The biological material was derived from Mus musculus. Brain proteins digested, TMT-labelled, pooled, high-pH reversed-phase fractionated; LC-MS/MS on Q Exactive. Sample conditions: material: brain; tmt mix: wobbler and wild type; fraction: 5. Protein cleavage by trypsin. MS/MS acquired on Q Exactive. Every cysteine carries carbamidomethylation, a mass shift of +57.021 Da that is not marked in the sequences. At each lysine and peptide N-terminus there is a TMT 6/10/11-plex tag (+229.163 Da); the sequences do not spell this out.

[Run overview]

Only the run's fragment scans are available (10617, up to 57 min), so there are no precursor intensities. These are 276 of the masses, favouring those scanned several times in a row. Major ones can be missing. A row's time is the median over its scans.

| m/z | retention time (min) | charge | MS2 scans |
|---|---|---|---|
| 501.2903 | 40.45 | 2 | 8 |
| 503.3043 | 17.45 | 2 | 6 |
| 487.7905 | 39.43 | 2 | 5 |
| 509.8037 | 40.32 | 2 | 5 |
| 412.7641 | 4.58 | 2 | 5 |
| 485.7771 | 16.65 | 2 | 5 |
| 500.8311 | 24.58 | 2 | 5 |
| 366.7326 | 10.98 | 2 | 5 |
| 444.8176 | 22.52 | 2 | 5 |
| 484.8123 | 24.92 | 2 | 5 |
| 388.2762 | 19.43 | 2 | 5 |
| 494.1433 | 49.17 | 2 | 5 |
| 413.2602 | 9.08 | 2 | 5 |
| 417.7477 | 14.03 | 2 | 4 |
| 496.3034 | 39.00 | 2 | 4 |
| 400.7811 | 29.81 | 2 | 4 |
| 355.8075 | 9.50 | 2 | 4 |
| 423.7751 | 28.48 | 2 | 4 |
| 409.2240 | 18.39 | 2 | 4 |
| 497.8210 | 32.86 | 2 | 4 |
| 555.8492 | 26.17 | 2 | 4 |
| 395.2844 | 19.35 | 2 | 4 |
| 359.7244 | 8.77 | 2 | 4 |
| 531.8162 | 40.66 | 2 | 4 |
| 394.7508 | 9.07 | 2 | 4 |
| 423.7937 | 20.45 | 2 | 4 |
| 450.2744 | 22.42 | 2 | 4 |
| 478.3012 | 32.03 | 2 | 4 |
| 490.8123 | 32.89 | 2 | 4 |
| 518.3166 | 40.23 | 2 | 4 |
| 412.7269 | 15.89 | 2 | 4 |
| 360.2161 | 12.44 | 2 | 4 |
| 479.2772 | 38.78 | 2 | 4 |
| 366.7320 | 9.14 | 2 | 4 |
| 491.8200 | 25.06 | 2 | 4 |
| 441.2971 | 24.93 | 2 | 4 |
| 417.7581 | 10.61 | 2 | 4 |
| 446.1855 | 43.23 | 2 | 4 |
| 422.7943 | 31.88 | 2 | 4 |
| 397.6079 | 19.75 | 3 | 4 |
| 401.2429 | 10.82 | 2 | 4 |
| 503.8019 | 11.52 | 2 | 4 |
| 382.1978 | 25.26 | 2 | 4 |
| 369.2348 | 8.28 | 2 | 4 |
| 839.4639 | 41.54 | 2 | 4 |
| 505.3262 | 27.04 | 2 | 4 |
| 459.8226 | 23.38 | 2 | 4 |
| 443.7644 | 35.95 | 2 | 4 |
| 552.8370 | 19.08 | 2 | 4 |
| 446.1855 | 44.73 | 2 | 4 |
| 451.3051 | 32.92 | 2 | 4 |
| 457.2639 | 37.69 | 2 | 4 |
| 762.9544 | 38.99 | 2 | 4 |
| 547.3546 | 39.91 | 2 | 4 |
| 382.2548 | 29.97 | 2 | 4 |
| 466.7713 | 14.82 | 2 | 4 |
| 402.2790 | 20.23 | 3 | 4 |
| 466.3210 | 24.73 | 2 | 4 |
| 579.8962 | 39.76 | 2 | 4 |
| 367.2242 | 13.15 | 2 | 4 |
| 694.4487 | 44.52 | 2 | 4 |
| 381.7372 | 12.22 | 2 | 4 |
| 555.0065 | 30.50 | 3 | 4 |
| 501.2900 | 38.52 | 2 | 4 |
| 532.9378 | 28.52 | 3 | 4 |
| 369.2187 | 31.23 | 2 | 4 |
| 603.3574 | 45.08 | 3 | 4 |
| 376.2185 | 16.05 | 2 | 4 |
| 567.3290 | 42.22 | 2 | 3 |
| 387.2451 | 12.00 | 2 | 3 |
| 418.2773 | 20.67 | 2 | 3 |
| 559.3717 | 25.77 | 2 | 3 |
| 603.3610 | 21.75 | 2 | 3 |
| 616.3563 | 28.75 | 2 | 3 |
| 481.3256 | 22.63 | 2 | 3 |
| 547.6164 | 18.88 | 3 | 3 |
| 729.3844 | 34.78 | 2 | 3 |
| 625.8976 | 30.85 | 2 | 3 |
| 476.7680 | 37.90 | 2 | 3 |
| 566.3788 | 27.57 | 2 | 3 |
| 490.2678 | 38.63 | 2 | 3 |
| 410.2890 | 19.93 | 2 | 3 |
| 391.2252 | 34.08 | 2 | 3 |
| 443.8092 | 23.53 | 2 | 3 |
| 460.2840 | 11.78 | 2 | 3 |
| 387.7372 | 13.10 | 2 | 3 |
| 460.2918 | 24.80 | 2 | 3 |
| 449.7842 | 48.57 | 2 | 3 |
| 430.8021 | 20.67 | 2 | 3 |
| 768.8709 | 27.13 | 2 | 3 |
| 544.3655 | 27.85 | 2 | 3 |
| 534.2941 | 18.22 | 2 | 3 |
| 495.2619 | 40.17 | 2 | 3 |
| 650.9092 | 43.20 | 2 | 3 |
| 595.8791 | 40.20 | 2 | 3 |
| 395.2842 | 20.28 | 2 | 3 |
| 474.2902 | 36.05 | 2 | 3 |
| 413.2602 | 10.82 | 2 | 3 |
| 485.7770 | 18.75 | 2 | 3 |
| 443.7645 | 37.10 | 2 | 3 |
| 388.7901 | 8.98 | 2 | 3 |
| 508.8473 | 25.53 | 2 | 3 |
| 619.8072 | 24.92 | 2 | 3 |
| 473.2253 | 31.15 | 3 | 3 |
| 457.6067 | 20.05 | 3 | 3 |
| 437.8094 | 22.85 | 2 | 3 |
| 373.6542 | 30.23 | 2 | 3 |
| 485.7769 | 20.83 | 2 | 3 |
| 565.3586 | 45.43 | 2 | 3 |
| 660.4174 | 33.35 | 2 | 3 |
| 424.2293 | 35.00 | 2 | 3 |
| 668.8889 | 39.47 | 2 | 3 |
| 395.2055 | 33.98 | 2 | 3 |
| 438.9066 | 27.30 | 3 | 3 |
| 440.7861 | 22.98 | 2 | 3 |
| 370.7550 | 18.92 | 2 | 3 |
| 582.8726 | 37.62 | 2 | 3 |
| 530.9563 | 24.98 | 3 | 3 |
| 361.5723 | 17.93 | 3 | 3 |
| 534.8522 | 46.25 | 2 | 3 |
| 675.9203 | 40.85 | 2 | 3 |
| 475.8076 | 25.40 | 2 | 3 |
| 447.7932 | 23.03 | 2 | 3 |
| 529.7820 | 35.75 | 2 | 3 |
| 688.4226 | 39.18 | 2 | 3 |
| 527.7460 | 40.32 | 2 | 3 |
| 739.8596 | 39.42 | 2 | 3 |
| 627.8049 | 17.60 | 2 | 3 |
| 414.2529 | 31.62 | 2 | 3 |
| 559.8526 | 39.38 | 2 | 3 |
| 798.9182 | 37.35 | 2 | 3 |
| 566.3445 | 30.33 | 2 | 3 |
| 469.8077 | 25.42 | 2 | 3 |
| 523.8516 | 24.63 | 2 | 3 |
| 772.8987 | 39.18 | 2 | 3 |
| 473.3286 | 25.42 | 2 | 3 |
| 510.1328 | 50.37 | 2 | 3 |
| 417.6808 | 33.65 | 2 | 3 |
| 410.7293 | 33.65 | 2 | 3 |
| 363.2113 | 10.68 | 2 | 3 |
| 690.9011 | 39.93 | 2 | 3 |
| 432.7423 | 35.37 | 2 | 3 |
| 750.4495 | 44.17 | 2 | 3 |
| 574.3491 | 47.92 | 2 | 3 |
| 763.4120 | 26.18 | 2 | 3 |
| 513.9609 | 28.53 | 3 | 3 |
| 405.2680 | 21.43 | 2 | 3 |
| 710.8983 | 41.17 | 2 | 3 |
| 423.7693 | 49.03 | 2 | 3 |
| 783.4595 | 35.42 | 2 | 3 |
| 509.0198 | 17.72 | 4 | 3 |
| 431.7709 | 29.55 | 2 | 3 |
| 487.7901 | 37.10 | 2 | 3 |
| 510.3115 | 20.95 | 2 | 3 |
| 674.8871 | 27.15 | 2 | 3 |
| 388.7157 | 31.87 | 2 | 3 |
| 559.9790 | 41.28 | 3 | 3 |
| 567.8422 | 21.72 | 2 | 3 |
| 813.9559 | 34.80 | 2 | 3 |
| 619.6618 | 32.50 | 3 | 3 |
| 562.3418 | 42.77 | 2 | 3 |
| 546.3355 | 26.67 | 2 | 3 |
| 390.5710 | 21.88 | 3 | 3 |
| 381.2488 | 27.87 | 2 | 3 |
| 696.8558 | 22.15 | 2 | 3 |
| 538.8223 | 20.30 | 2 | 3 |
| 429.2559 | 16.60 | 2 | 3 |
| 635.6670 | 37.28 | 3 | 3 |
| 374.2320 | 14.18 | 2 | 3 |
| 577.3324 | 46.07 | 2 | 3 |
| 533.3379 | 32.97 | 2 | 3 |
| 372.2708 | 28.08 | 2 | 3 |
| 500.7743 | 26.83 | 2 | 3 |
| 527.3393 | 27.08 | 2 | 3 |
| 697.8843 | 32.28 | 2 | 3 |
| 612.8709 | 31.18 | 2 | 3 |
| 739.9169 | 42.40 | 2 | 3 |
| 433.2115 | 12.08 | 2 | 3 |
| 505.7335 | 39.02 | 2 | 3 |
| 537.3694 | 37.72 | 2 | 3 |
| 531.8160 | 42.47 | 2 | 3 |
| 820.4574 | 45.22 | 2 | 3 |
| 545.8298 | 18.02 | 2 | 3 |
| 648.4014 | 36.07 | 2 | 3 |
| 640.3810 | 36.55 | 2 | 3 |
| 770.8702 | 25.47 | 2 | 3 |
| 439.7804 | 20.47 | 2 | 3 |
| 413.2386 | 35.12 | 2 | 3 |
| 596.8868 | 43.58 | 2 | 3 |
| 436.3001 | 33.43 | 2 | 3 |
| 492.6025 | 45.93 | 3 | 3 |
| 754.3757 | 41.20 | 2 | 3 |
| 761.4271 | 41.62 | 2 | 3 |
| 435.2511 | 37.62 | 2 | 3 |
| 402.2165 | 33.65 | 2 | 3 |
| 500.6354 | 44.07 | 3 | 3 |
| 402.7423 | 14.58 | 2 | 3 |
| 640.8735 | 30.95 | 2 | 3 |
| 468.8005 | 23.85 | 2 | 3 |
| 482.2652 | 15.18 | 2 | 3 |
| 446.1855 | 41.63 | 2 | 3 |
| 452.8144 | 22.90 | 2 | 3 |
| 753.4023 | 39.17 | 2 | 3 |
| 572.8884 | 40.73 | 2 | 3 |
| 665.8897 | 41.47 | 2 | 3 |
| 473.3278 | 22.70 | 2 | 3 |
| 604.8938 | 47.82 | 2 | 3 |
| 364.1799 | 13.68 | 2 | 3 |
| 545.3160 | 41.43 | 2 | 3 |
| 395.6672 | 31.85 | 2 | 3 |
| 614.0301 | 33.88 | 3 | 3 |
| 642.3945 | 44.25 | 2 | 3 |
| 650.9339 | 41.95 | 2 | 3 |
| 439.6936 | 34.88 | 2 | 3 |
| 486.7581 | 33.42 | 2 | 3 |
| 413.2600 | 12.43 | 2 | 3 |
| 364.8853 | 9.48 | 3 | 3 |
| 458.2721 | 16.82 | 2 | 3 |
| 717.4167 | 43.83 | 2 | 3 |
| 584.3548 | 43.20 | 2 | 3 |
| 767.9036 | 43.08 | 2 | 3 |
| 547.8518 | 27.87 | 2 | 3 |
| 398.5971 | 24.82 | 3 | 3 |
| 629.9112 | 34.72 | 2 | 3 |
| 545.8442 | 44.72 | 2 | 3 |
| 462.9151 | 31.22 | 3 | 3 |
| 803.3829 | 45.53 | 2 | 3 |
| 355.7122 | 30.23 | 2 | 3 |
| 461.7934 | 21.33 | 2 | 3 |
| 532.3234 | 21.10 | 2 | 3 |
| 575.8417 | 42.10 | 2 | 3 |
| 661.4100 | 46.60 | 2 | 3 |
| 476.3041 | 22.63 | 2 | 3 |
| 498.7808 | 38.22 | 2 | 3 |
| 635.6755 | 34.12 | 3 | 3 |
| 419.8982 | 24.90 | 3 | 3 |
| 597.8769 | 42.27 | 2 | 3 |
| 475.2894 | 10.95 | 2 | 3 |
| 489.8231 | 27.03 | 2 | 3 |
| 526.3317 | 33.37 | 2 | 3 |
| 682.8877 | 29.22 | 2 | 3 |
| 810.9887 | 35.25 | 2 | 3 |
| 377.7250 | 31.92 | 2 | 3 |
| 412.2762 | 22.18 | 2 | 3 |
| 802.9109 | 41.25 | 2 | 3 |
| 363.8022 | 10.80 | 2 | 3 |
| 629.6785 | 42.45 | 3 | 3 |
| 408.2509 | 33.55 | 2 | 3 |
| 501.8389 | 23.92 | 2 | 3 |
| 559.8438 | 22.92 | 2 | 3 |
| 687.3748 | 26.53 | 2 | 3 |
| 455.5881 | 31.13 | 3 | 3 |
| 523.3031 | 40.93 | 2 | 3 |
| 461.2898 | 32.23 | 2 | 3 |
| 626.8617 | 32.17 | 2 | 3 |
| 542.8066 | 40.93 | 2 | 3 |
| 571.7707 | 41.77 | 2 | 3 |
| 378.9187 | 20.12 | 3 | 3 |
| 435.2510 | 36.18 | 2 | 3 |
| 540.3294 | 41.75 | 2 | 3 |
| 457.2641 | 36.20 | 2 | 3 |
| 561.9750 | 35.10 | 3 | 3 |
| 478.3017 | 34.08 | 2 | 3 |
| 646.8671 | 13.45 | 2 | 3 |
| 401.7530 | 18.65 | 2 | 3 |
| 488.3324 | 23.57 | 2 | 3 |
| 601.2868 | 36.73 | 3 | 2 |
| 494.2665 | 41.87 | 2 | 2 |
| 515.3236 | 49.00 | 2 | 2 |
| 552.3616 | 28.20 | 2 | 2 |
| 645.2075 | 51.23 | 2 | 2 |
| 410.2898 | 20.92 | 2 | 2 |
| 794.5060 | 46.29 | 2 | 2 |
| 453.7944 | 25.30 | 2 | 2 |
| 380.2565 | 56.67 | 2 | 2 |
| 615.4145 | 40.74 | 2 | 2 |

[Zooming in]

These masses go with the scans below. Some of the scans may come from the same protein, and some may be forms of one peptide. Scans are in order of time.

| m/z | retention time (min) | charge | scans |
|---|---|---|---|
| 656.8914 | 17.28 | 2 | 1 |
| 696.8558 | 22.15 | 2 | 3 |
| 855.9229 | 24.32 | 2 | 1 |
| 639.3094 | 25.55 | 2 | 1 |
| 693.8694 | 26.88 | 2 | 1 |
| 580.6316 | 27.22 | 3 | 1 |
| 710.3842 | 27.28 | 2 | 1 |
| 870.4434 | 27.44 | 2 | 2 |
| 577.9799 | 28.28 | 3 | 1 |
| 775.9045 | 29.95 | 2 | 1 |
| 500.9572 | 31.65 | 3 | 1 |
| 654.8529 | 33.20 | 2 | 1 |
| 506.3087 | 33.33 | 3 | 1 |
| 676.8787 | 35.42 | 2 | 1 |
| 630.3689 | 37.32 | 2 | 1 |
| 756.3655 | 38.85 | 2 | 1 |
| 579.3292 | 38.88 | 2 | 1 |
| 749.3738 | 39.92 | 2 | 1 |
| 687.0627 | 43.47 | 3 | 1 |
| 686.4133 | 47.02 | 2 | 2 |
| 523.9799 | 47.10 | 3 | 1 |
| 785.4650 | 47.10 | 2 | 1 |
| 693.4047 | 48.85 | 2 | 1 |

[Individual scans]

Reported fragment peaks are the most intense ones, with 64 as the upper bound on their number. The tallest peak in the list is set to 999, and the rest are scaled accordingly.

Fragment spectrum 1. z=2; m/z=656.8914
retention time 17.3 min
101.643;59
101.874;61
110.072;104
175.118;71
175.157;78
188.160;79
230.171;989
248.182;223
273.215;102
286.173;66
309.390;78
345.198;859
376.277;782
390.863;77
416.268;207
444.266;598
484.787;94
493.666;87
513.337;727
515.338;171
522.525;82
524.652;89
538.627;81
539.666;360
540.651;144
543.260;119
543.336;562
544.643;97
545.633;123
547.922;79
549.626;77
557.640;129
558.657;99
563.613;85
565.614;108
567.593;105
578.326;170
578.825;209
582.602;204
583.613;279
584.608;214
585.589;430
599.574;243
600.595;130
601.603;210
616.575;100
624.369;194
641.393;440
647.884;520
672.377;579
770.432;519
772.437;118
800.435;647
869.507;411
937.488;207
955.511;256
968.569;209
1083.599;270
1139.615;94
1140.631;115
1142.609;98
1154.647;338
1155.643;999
Best hit: DVVEQHK
Confidence: 0.90
From: Tripartite motif-containing protein 3 (Trim3, Q9R1R2) (or a close relative)
Labelled peaks: 230.171 is whole tag, 345.198 is b1, 376.277 is y1, 513.337 is y2, 800.435 is b5, 444.266 is b2, 672.377 is b4, 543.336 is b3, 647.884 is prec-H2O++, 770.432 is y4, 641.393 is y3, 869.507 is y5, 968.569 is y6, 937.488 is b6, 416.268 is a2, 624.369 is y3-NH3, 515.338 is a3, 772.437 is a5, 110.072 is immonium H, 484.787 is y6++

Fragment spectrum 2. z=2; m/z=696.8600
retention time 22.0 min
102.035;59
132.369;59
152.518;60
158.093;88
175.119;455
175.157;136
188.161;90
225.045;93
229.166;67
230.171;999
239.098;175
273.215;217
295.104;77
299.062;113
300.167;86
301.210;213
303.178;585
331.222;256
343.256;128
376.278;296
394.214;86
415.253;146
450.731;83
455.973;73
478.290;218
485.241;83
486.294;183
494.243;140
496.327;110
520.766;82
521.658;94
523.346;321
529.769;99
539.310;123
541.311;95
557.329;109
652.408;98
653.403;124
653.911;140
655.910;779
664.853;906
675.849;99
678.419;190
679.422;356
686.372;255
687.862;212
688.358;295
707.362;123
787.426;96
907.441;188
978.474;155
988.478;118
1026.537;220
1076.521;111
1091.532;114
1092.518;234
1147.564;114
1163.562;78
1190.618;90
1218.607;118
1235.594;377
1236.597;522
Best hit: ANAAETMSAAAR
Confidence: 0.99
From: Gamma-aminobutyric acid receptor subunit alpha-4 (Gabra4, Q9D6F4)
Labelled peaks: 230.171 is whole tag, 175.119 is y1, 688.358 is prec-NH3++, 686.372 is b5, 1092.518 is y11, 273.215 is a1, 301.210 is b1, 687.862 is prec-H2O++, 907.441 is y9, 486.294 is b3, 978.474 is y10, 415.253 is b2, 707.362 is y7, 539.310 is b4-H2O, 988.478 is b8-NH3, 1218.607 is b11, 1147.564 is b10, 1076.521 is b9, 557.329 is b4, 787.426 is b6, 1190.618 is a11, 158.093 is y1-NH3, 300.167 is y3-NH3

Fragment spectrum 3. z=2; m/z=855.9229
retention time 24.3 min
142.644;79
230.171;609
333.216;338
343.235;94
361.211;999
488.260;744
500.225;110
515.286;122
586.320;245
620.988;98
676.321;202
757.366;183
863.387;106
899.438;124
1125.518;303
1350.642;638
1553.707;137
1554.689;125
Best hit: MPGAPEAAPGDGAGAGR
Confidence: 0.90
From: Rho-associated protein kinase 2 (Rock2, P70336)
Labelled peaks: 361.211 is b1, 488.260 is y6, 1350.642 is y16, 230.171 is whole tag, 333.216 is a1, 1125.518 is y13, 586.320 is b4, 757.366 is y9, 899.438 is y11, 515.286 is b3

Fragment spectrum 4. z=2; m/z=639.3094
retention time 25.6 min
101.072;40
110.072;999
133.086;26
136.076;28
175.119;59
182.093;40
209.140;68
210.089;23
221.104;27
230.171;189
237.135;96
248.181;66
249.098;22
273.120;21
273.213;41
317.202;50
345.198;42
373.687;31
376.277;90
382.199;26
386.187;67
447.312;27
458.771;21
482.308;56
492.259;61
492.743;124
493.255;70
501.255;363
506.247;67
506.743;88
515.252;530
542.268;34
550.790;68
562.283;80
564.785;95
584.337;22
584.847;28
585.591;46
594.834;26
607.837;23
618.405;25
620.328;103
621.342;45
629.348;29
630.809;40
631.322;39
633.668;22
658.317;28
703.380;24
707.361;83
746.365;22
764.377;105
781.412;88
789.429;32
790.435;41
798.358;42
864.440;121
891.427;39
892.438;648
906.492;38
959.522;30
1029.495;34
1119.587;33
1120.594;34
Best hit: DFQSGQHVM
Confidence: 0.99
From: Vesicle-fusing ATPase (Nsf, P46460)
Labelled peaks: 110.072 is immonium H, 892.438 is b6, 515.252 is b7++, 230.171 is whole tag, 864.440 is a6, 764.377 is b5, 620.328 is b3, 237.135 is HV internal, 564.785 is b8++, 506.743 is b7-NH3++, 707.361 is b4, 209.140 is HV-CO internal, 506.247 is b7-H2O++, 386.187 is y3, 492.259 is b2, 317.202 is a1, 345.198 is b1, 101.072 is immonium Q, 630.809 is prec-NH3++, 1029.495 is b7, 746.365 is b5-H2O, 273.120 is QSG internal

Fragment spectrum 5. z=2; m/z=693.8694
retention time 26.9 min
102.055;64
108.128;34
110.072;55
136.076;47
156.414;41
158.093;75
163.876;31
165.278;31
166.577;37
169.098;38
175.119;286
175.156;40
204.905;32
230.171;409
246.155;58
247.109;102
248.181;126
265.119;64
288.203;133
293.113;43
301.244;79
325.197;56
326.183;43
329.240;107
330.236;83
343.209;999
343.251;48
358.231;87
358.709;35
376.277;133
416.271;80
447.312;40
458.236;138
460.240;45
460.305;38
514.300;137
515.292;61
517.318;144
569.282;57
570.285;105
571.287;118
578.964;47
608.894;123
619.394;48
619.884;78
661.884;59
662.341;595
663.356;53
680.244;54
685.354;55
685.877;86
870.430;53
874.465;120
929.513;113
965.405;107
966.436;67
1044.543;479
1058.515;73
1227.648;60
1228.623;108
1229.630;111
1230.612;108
Best hit: VSTPSLDDPAR
Confidence: 0.99
From: Phospholipid phosphatase-related protein type 3 (Plppr3, Q7TPB0)
Labelled peaks: 343.209 is y3, 1044.543 is b8, 230.171 is whole tag, 175.119 is y1, 517.318 is b3, 458.236 is y4, 929.513 is b7, 329.240 is b1, 416.271 is b2, 301.244 is a1, 158.093 is y1-NH3, 1058.515 is y10, 246.155 is y2, 325.197 is y3-H2O, 870.430 is y8, 326.183 is y3-NH3

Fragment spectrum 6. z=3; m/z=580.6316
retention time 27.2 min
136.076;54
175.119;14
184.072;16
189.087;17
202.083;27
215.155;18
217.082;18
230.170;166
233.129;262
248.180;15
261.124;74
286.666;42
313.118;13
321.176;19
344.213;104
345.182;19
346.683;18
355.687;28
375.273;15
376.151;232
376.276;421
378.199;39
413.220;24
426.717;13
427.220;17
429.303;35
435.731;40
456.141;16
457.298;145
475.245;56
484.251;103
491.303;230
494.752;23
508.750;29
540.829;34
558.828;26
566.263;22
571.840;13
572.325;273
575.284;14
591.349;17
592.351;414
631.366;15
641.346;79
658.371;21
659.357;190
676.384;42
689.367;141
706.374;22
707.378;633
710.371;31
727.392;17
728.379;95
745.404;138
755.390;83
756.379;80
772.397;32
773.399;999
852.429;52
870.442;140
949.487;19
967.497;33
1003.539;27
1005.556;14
Best hit: NIDSNPYDTDK
Confidence: 0.99
From: Vesicle-fusing ATPase (Nsf, P46460)
Labelled peaks: 773.399 is b5, 707.378 is y4, 376.276 is y1, 592.351 is y3, 572.325 is b3, 233.129 is PY-CO internal, 376.151 is PYD internal, 491.303 is y2, 659.357 is b4, 230.170 is whole tag, 457.298 is b2, 689.367 is y4-H2O, 870.442 is prec++, 745.404 is a5, 344.213 is b1, 484.251 is y6++, 755.390 is b5-H2O, 756.379 is b5-NH3, 641.346 is b4-H2O, 261.124 is PY internal, 475.245 is y6-H2O++, 136.076 is immonium Y, 429.303 is a2, 967.497 is y6, 202.083 is SN internal, 949.487 is y6-H2O, 217.082 is DT internal, 189.087 is DT-CO internal, 184.072 is SN-H2O internal, 631.366 is a4, 426.717 is y5-H2O++

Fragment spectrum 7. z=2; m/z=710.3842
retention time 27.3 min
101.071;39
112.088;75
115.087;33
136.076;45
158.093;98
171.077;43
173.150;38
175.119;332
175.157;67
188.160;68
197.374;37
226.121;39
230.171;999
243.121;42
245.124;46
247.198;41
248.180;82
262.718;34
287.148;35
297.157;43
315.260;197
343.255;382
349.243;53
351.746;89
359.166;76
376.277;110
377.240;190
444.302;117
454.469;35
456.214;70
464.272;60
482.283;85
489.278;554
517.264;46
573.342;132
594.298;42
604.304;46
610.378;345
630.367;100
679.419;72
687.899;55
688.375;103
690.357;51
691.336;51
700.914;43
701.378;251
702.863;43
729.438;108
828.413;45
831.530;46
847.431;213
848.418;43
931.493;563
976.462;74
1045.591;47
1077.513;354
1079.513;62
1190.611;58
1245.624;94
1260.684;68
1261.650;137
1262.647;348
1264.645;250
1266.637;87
Best hit: ITEGVSDINSR
Confidence: 0.99
From: Ubiquitin-conjugating enzyme E2 variant 3 (Uevld, Q3U1V6)
Labelled peaks: 230.171 is whole tag, 931.493 is b7, 489.278 is y4, 343.255 is b1, 1077.513 is y10, 175.119 is y1, 701.378 is prec-H2O++, 847.431 is y8, 315.260 is a1, 573.342 is b3, 444.302 is b2, 729.438 is b5, 630.367 is b4, 158.093 is y1-NH3, 359.166 is y3-NH3, 112.088 is immonium R-NH3, 976.462 is y9, 691.336 is y6, 245.124 is y2-NH3, 604.304 is y5

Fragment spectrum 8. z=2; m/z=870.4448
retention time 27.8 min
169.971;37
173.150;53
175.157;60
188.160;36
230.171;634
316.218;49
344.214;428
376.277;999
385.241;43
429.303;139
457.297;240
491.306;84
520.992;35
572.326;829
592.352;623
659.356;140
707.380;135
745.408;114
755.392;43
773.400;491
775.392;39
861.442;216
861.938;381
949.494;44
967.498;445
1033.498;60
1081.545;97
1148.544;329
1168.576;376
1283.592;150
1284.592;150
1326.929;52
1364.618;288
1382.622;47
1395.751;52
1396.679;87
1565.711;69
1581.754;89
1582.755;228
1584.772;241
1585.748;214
The same neutral mass as scan 6, in a different charge state. The peaks in common include that scan's b3, b4, b5, y1, y2, y3, y4 and y6.
Best hit: NIDSNPYDTDK
Confidence: 0.99
From: Vesicle-fusing ATPase (Nsf, P46460)
Labelled peaks: 376.277 is y1, 572.326 is b3, 230.171 is whole tag, 592.352 is y3, 773.400 is b5, 967.498 is y6, 344.214 is b1, 861.938 is prec-NH3++, 1168.576 is y8, 1148.544 is b8, 1364.618 is b10, 457.297 is b2, 861.442 is prec-H2O++, 1284.592 is y9 13C, 1283.592 is y9, 659.356 is b4, 429.303 is a2, 707.380 is y4, 745.408 is a5, 1081.545 is y7, 1396.679 is y10, 491.306 is y2, 316.218 is a1, 949.494 is y6-H2O, 755.392 is b5-H2O

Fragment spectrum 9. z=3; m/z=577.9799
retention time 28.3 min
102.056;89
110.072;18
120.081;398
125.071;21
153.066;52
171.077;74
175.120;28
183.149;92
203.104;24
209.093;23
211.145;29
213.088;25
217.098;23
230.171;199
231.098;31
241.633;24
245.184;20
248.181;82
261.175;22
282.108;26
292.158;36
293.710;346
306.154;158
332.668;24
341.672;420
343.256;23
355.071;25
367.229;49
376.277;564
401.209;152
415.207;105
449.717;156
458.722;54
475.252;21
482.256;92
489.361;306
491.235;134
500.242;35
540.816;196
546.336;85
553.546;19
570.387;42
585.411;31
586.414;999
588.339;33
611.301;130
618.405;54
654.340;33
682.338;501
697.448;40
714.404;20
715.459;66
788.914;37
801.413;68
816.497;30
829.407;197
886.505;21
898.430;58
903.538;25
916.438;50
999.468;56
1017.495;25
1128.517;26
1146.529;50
Best hit: HDEAFSTEPLK
Confidence: 0.99
From: Kinesin-like protein KIF1A (Kif1a, P33173) (or a close relative)
Labelled peaks: 586.414 is y3, 376.277 is y1, 682.338 is b4, 341.672 is b4++, 120.081 is immonium F, 293.710 is y3++, 489.361 is y2, 230.171 is whole tag, 829.407 is b5, 306.154 is b3++, 449.717 is b6-H2O++, 611.301 is b3, 415.207 is b5++, 183.149 is PL-CO internal, 482.256 is b2, 102.056 is immonium E, 801.413 is a5, 715.459 is y4, 898.430 is b6-H2O, 999.468 is b7-H2O, 458.722 is b6++, 916.438 is b6, 1146.529 is b8, 367.229 is b1, 697.448 is y4-H2O, 500.242 is b7-H2O++, 654.340 is a4, 231.098 is TE internal, 816.497 is y5, 211.145 is PL internal, 1128.517 is b8-H2O, 903.538 is y6, 213.088 is TE-H2O internal, 1017.495 is b7, 332.668 is b4-H2O++, 241.633 is b2++, 203.104 is TE-CO internal, 886.505 is y6-NH3, 245.184 is y2++, 110.072 is immonium H

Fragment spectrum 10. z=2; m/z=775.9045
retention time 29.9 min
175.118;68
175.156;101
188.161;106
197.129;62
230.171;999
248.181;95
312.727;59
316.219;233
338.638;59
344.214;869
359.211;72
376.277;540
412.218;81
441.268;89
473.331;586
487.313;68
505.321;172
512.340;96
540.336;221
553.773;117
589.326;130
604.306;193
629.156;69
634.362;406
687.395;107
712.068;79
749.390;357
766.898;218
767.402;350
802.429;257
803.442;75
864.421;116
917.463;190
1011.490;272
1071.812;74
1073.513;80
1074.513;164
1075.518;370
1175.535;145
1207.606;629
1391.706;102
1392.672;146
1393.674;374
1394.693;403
Best hit: NPVFDDEEK
Confidence: 0.99
From: ADP-ribosylation factor-binding protein GGA3 (Gga3, Q8BMI3)
Labelled peaks: 230.171 is whole tag, 344.214 is b1, 1207.606 is y8, 376.277 is y1, 634.362 is y3, 749.390 is y4, 767.402 is prec-NH3++, 1011.490 is y6, 802.429 is b5, 316.219 is a1, 540.336 is b3, 766.898 is prec-H2O++, 604.306 is y8++, 917.463 is b6, 505.321 is y2, 1175.535 is b8, 864.421 is y5, 687.395 is b4, 512.340 is a3, 441.268 is b2, 487.313 is y2-H2O, 197.129 is PV internal

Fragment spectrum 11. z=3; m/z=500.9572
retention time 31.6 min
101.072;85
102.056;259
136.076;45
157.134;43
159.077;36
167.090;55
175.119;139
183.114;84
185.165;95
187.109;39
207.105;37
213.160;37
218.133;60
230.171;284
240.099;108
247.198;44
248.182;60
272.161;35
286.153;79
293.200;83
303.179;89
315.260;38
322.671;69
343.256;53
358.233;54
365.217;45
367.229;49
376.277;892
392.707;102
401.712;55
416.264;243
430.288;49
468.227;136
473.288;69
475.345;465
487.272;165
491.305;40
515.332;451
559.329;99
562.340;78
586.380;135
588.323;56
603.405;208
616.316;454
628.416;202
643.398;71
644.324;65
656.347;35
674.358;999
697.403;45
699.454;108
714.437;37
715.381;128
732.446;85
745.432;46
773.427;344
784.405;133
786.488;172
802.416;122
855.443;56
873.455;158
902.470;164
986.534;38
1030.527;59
Best hit: QEEVSAIVIQR
Confidence: 0.99
From: Sodium channel protein type 2 subunit alpha (Scn2a, B1AWN6)
Labelled peaks: 616.316 is b3, 515.332 is y4, 230.171 is whole tag, 102.056 is immonium E, 416.264 is y3, 628.416 is y5, 786.488 is y7, 487.272 is b2, 873.455 is b6, 175.119 is y1, 784.405 is b5-H2O, 715.381 is b4, 802.416 is b5, 699.454 is y6, 303.179 is y2, 101.072 is immonium Q, 286.153 is y2-NH3, 588.323 is a3, 855.443 is b6-H2O, 358.233 is b1, 986.534 is b7, 272.161 is SAI internal

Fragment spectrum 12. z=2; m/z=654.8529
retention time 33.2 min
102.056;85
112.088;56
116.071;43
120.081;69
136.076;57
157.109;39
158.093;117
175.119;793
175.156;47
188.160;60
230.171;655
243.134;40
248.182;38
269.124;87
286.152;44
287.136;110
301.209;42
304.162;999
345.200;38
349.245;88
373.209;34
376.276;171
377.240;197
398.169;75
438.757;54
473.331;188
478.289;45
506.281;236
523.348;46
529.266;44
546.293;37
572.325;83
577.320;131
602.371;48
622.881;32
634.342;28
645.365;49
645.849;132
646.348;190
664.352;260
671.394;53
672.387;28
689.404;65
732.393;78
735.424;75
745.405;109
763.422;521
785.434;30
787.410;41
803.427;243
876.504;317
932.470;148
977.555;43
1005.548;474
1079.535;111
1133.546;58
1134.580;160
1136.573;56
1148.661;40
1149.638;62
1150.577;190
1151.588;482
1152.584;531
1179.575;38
Best hit: FEASVIEER
Confidence: 0.99
From: Sorting nexin-15 (Snx15, Q91WE1)
Labelled peaks: 304.162 is y2, 175.119 is y1, 230.171 is whole tag, 763.422 is b5, 1005.548 is b7, 876.504 is b6, 664.352 is b4, 803.427 is y7, 506.281 is b2, 377.240 is b1, 646.348 is prec-NH3++, 932.470 is y8, 645.849 is prec-H2O++, 577.320 is b3, 158.093 is y1-NH3, 287.136 is y2-NH3, 745.405 is b5-H2O, 349.245 is a1, 102.056 is immonium E, 732.393 is y6, 735.424 is a5, 120.081 is immonium F, 112.088 is immonium R-NH3, 478.289 is a2, 286.152 is y2-H2O, 529.266 is y4-NH3, 977.555 is a7, 243.134 is IE internal, 157.109 is y1-H2O, 546.293 is y4

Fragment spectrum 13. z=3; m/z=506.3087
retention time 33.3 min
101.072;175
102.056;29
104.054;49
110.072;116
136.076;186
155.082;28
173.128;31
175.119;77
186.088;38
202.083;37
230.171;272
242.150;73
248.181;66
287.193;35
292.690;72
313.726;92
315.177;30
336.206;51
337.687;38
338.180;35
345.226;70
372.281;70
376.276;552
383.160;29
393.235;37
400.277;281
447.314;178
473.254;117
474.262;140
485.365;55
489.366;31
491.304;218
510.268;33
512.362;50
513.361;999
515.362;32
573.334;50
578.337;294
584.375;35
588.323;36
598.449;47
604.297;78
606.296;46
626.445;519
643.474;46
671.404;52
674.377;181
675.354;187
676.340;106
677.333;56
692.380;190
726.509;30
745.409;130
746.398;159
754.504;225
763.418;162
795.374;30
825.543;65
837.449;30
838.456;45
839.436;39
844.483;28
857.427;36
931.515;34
Best hit: GILLQANSDK
Confidence: 0.99
From: Kinesin-like protein KIF1A (Kif1a, P33173)
Labelled peaks: 513.361 is b3, 376.276 is y1, 626.445 is b4, 578.337 is y3, 400.277 is b2, 230.171 is whole tag, 754.504 is b5, 491.304 is y2, 692.380 is y4, 675.354 is y4-NH3, 101.072 is immonium Q, 763.418 is y5, 745.409 is y5-H2O, 242.150 is LQ internal, 372.281 is a2, 825.543 is b6, 485.365 is a3, 598.449 is a4, 337.687 is y4-H2O++, 186.088 is AN internal, 202.083 is NS internal, 287.193 is b1, 338.180 is y4-NH3++, 726.509 is a5

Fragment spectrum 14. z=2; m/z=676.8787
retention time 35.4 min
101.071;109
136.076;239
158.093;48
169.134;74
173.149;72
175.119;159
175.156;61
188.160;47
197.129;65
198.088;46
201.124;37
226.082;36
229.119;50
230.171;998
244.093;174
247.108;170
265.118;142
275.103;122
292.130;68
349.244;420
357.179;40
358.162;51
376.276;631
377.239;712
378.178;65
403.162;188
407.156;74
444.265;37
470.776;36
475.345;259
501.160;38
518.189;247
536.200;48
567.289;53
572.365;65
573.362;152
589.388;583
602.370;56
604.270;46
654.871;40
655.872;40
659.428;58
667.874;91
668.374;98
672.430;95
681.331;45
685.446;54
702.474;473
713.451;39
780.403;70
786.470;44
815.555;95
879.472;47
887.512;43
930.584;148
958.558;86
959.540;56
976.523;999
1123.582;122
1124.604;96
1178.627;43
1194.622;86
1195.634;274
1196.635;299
Best hit: FPVVNTAYGR
Confidence: 0.99
From: Neuroligin-2 (Nlgn2, Q69ZK9)
Labelled peaks: 976.523 is y9, 230.171 is whole tag, 377.239 is b1, 349.244 is a1, 136.076 is immonium Y, 175.119 is y1, 573.362 is b3, 668.374 is prec-NH3++, 672.430 is b4, 667.874 is prec-H2O++, 958.558 is b7, 780.403 is y7, 292.130 is AYG internal, 378.178 is y3-NH3, 567.289 is y5, 158.093 is y1-NH3, 879.472 is y8, 681.331 is y6, 786.470 is b5, 887.512 is b6

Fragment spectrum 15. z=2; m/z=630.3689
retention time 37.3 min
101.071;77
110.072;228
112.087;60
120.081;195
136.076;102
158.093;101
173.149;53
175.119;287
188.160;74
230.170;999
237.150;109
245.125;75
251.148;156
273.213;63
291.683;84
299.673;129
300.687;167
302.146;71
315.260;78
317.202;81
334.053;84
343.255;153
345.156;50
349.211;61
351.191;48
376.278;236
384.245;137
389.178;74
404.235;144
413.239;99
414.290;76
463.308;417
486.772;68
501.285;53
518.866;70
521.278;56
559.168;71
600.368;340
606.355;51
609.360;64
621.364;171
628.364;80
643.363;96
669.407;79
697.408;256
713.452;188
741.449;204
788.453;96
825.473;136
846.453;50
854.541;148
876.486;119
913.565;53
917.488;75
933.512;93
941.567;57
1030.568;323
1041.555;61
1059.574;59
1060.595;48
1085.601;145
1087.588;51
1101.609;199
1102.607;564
Best hit: PGPFLLSGSR
Confidence: 0.90
Other possibilities: LALCTPLSR 0.05
More than one peptide fits the precursor and some of the fragments.
Labelled peaks (top candidate): 230.170 is whole tag, 600.368 is a4, 175.119 is y1, 741.449 is b5, 120.081 is immonium F, 713.452 is a5, 621.364 is prec-H2O++, 854.541 is b6, 384.245 is b2, 876.486 is y8, 158.093 is y1-NH3, 933.512 is y9, 628.364 is b4, 245.125 is y2-NH3, 389.178 is y4-NH3, 302.146 is y3-NH3, 112.087 is immonium R-NH3, 941.567 is b7, 913.565 is a7

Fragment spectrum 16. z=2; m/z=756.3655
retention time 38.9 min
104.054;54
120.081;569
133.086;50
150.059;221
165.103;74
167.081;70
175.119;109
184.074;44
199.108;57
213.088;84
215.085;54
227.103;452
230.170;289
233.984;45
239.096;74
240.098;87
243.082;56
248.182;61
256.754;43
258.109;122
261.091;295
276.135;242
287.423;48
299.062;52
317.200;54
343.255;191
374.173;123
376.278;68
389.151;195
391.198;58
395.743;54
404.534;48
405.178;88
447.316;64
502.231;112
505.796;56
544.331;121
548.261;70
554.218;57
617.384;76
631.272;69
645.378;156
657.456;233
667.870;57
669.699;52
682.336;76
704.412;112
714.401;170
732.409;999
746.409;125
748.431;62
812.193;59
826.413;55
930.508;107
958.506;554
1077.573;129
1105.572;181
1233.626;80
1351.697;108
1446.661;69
Best hit: LSNTSPEFQEM
Confidence: 0.99
From: Phosphatidylinositol-3-phosphatase SAC1 (Sacm1l, Q9EP69)
Labelled peaks: 732.409 is b5, 120.081 is immonium F, 958.506 is b7, 227.103 is PE internal, 261.091 is y2-H2O, 230.170 is whole tag, 276.135 is FQ internal, 150.059 is y1, 389.151 is y3-H2O, 343.255 is b1, 1105.572 is b8, 714.401 is b5-H2O, 645.378 is b4, 1077.573 is a8, 374.173 is PEF internal, 258.109 is QE internal, 544.331 is b3, 704.412 is a5, 502.231 is PEFQ internal, 930.508 is a7, 405.178 is EFQ internal, 240.098 is QE-H2O internal, 1233.626 is b9, 617.384 is a4, 631.272 is PEFQE internal, 199.108 is PE-CO internal, 104.054 is immonium M

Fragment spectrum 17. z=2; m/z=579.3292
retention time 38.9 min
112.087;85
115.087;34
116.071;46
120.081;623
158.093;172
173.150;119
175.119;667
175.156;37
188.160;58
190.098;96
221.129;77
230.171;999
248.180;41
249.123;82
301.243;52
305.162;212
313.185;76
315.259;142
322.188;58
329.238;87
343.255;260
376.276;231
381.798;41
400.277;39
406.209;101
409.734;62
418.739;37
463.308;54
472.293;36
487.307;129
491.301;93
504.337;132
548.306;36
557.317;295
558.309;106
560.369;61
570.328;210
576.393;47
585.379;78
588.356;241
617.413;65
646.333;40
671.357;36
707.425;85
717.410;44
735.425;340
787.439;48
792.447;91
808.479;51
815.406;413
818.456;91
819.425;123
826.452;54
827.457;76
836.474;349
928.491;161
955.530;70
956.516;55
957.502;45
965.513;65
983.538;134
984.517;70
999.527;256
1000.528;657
Best hit: LGSTFTFR
Confidence: 0.99
From: Kinesin-like protein KIF1A (Kif1a, P33173)
Labelled peaks: 230.171 is whole tag, 175.119 is y1, 120.081 is immonium F, 815.406 is y7, 836.474 is b6, 735.425 is b5, 343.255 is b1, 588.356 is b4, 305.162 is y2-NH3, 570.328 is prec-H2O++, 158.093 is y1-NH3, 315.259 is a1, 983.538 is b7, 487.307 is b3, 406.209 is y3-NH3, 818.456 is b6-H2O, 112.087 is immonium R-NH3, 249.123 is TF internal, 221.129 is TF-CO internal, 322.188 is y2, 808.479 is a6, 717.410 is b5-H2O, 400.277 is b2, 671.357 is y5

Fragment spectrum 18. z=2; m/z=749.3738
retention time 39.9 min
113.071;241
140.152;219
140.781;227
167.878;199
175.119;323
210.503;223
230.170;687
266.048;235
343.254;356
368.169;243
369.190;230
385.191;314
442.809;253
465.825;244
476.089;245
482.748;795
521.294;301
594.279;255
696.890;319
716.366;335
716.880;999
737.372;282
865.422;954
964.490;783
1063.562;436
Best hit: none found

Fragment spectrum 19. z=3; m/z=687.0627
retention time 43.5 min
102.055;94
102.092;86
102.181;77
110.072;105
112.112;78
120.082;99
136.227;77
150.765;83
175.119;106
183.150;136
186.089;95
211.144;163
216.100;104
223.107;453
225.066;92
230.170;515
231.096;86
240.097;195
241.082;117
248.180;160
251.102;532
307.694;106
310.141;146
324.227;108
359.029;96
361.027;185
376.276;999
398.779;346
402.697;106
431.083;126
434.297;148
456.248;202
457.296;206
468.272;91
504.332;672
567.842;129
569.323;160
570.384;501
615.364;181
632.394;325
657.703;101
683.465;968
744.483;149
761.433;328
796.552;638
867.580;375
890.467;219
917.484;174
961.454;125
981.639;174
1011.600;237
Best hit: NLLLLANSTEEQQK
Confidence: 0.99
From: Rho-associated protein kinase 2 (Rock2, P70336)
Labelled peaks: 376.276 is y1, 683.465 is b4, 504.332 is y2, 796.552 is b5, 230.170 is whole tag, 570.384 is b3, 867.580 is b6, 761.433 is y4, 632.394 is y3, 890.467 is y5, 457.296 is b2, 615.364 is y3-NH3, 981.639 is b7, 102.055 is immonium E, 231.096 is TE internal

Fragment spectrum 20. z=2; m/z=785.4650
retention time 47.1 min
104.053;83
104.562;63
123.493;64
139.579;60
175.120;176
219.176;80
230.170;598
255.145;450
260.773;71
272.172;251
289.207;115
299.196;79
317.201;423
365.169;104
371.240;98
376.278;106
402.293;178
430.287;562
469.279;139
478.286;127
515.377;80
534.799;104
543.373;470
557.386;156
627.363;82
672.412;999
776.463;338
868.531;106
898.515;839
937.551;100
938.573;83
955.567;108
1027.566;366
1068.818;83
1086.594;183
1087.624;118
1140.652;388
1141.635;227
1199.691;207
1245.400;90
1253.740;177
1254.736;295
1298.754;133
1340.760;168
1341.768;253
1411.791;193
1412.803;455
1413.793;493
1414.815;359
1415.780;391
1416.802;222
Best hit: SLIEPVSMIVPR
Confidence: 0.99
From: Coronin-2A (Coro2a, Q8C0P5)
Labelled peaks: 672.412 is b4, 898.515 is y8, 230.170 is whole tag, 430.287 is b2, 543.373 is b3, 255.145 is y2-NH3, 317.201 is b1, 1140.652 is y10, 1027.566 is y9, 776.463 is prec-H2O++, 272.172 is y2, 1199.691 is b9, 1086.594 is b8, 402.293 is a2, 1253.740 is y11, 175.120 is y1, 1298.754 is b10, 289.207 is a1, 955.567 is b7, 868.531 is b6, 937.551 is b7-H2O, 371.240 is y3, 104.053 is immonium M, 627.363 is y11++, 515.377 is a3

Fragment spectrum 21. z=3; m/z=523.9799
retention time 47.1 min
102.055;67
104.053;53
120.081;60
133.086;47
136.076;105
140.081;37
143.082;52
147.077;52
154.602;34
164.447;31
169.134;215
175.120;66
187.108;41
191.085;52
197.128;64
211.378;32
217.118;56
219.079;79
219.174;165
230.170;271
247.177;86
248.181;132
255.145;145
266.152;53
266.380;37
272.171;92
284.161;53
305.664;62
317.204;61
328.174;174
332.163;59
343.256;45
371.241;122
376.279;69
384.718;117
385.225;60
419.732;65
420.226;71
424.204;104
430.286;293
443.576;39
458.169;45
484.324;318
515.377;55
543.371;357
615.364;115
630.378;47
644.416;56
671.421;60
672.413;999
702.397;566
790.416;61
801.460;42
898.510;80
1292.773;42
Same neutral mass as scan 20, in a different charge state and at about the same time. The peaks in common include scan 20's b1, b2, b3, b4, y1, y2, y3 and y8.
Best hit: SLIEPVSMIVPR
Confidence: 0.99
From: Coronin-2A (Coro2a, Q8C0P5)
Labelled peaks: 672.413 is b4, 702.397 is y6, 543.371 is b3, 484.324 is y4, 430.286 is b2, 230.170 is whole tag, 169.134 is PV-CO internal, 255.145 is y2-NH3, 371.241 is y3, 615.364 is y5, 272.171 is y2, 898.510 is y8, 219.079 is SM internal, 102.055 is immonium E, 175.120 is y1, 197.128 is PV internal, 317.204 is b1, 332.163 is SMI internal, 644.416 is a4, 515.377 is a3, 266.152 is PVS-H2O internal, 284.161 is PVS internal, 104.053 is immonium M, 191.085 is SM-CO internal, 801.460 is y7, 187.108 is VS internal

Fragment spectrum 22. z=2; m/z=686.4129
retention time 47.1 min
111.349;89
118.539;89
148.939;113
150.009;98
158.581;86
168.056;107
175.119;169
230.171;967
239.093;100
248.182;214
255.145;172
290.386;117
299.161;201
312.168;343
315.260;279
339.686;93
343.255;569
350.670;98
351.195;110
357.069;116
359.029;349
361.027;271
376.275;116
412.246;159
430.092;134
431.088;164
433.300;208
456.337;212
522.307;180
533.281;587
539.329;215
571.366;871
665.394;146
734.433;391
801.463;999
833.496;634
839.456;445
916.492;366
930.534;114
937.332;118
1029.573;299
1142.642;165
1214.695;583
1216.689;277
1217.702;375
Best hit: LLDYVPIGPR
Confidence: 0.99
From: Vesicle-fusing ATPase (Nsf, P46460)
Labelled peaks: 801.463 is y7, 230.171 is whole tag, 571.366 is b3, 833.496 is b5, 343.255 is b1, 734.433 is b4, 916.492 is y8, 312.168 is y3-NH3, 1029.573 is y9, 315.260 is a1, 539.329 is y5, 456.337 is b2, 522.307 is y5-NH3, 255.145 is y2-NH3, 175.119 is y1

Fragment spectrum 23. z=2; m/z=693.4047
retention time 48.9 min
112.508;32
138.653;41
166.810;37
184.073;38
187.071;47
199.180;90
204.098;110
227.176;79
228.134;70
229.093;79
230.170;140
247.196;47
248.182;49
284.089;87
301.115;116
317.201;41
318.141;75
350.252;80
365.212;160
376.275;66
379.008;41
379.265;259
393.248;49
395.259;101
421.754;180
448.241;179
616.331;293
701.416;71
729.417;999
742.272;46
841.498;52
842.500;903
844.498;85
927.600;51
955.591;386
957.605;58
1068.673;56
Best hit: SMPALIIINNA
Confidence: 0.99
From: Trafficking protein particle complex 8 (Trappc8, A0A286YCX6)
Labelled peaks: 729.417 is b5, 842.500 is b6, 955.591 is b7, 616.331 is b4, 448.241 is b2, 230.170 is whole tag, 301.115 is y3-NH3, 204.098 is y2, 199.180 is LI-CO internal, 227.176 is LI internal, 229.093 is NN internal, 318.141 is y3, 228.134 is IN internal, 1068.673 is b8, 187.071 is y2-NH3, 317.201 is b1

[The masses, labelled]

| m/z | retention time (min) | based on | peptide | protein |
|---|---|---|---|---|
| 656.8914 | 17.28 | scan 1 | DVVEQHK | Trim3 (or a close relative) |
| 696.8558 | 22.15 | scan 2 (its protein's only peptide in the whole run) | ANAAETMSAAAR | Gabra4 (rests on one peptide) |
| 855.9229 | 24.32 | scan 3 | MPGAPEAAPGDGAGAGR | Rock2 |
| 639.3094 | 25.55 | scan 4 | DFQSGQHVM | Nsf |
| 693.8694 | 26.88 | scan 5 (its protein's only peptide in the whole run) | VSTPSLDDPAR | Plppr3 (rests on one peptide) |
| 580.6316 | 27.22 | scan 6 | NIDSNPYDTDK | Nsf |
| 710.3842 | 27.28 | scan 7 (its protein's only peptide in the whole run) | ITEGVSDINSR | Uevld (rests on one peptide) |
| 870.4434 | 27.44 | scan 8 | NIDSNPYDTDK | Nsf |
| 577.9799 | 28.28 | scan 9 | HDEAFSTEPLK | Kif1a (or a close relative) |
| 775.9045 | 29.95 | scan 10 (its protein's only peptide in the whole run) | NPVFDDEEK | Gga3 (rests on one peptide) |
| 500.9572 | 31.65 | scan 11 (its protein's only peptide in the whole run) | QEEVSAIVIQR | Scn2a (rests on one peptide) |
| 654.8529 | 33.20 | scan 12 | FEASVIEER | Snx15 |
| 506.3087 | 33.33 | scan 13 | GILLQANSDK | Kif1a |
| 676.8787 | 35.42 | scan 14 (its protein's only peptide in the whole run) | FPVVNTAYGR | Nlgn2 (rests on one peptide) |
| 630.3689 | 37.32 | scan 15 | PGPFLLSGSR | - |
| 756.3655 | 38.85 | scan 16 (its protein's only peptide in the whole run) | LSNTSPEFQEM | Sacm1l (rests on one peptide) |
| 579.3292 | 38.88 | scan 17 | LGSTFTFR | Kif1a |
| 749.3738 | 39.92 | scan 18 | not assigned | - |
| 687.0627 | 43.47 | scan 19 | NLLLLANSTEEQQK | Rock2 |
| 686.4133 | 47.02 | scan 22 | LLDYVPIGPR | Nsf |
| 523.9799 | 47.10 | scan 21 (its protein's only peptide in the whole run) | SLIEPVSMIVPR | Coro2a (rests on one peptide) |
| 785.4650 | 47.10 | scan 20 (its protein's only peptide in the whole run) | SLIEPVSMIVPR | Coro2a (rests on one peptide) |
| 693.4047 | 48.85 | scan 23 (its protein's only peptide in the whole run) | SMPALIIINNA | Trappc8 (rests on one peptide) |

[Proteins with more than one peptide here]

- Scans 3 and 19: 2 peptides of Rho-associated protein kinase 2 (Rock2, P70336). These scans cover residues 10-26 and 1326-1339 of its 1388 residues.
- Scans 4, 6, 8 and 22: 3 peptides of Vesicle-fusing ATPase (Nsf, P46460). These scans cover residues 28-36, 106-116 and 608-617 of its 744 residues.
- Scans 9, 13 and 17: 3 peptides of Kinesin-like protein KIF1A (Kif1a, P33173). These scans cover residues 995-1002, 1028-1038 and 1655-1664 of its 1695 residues. 1 of the peptides could also come from a close relative.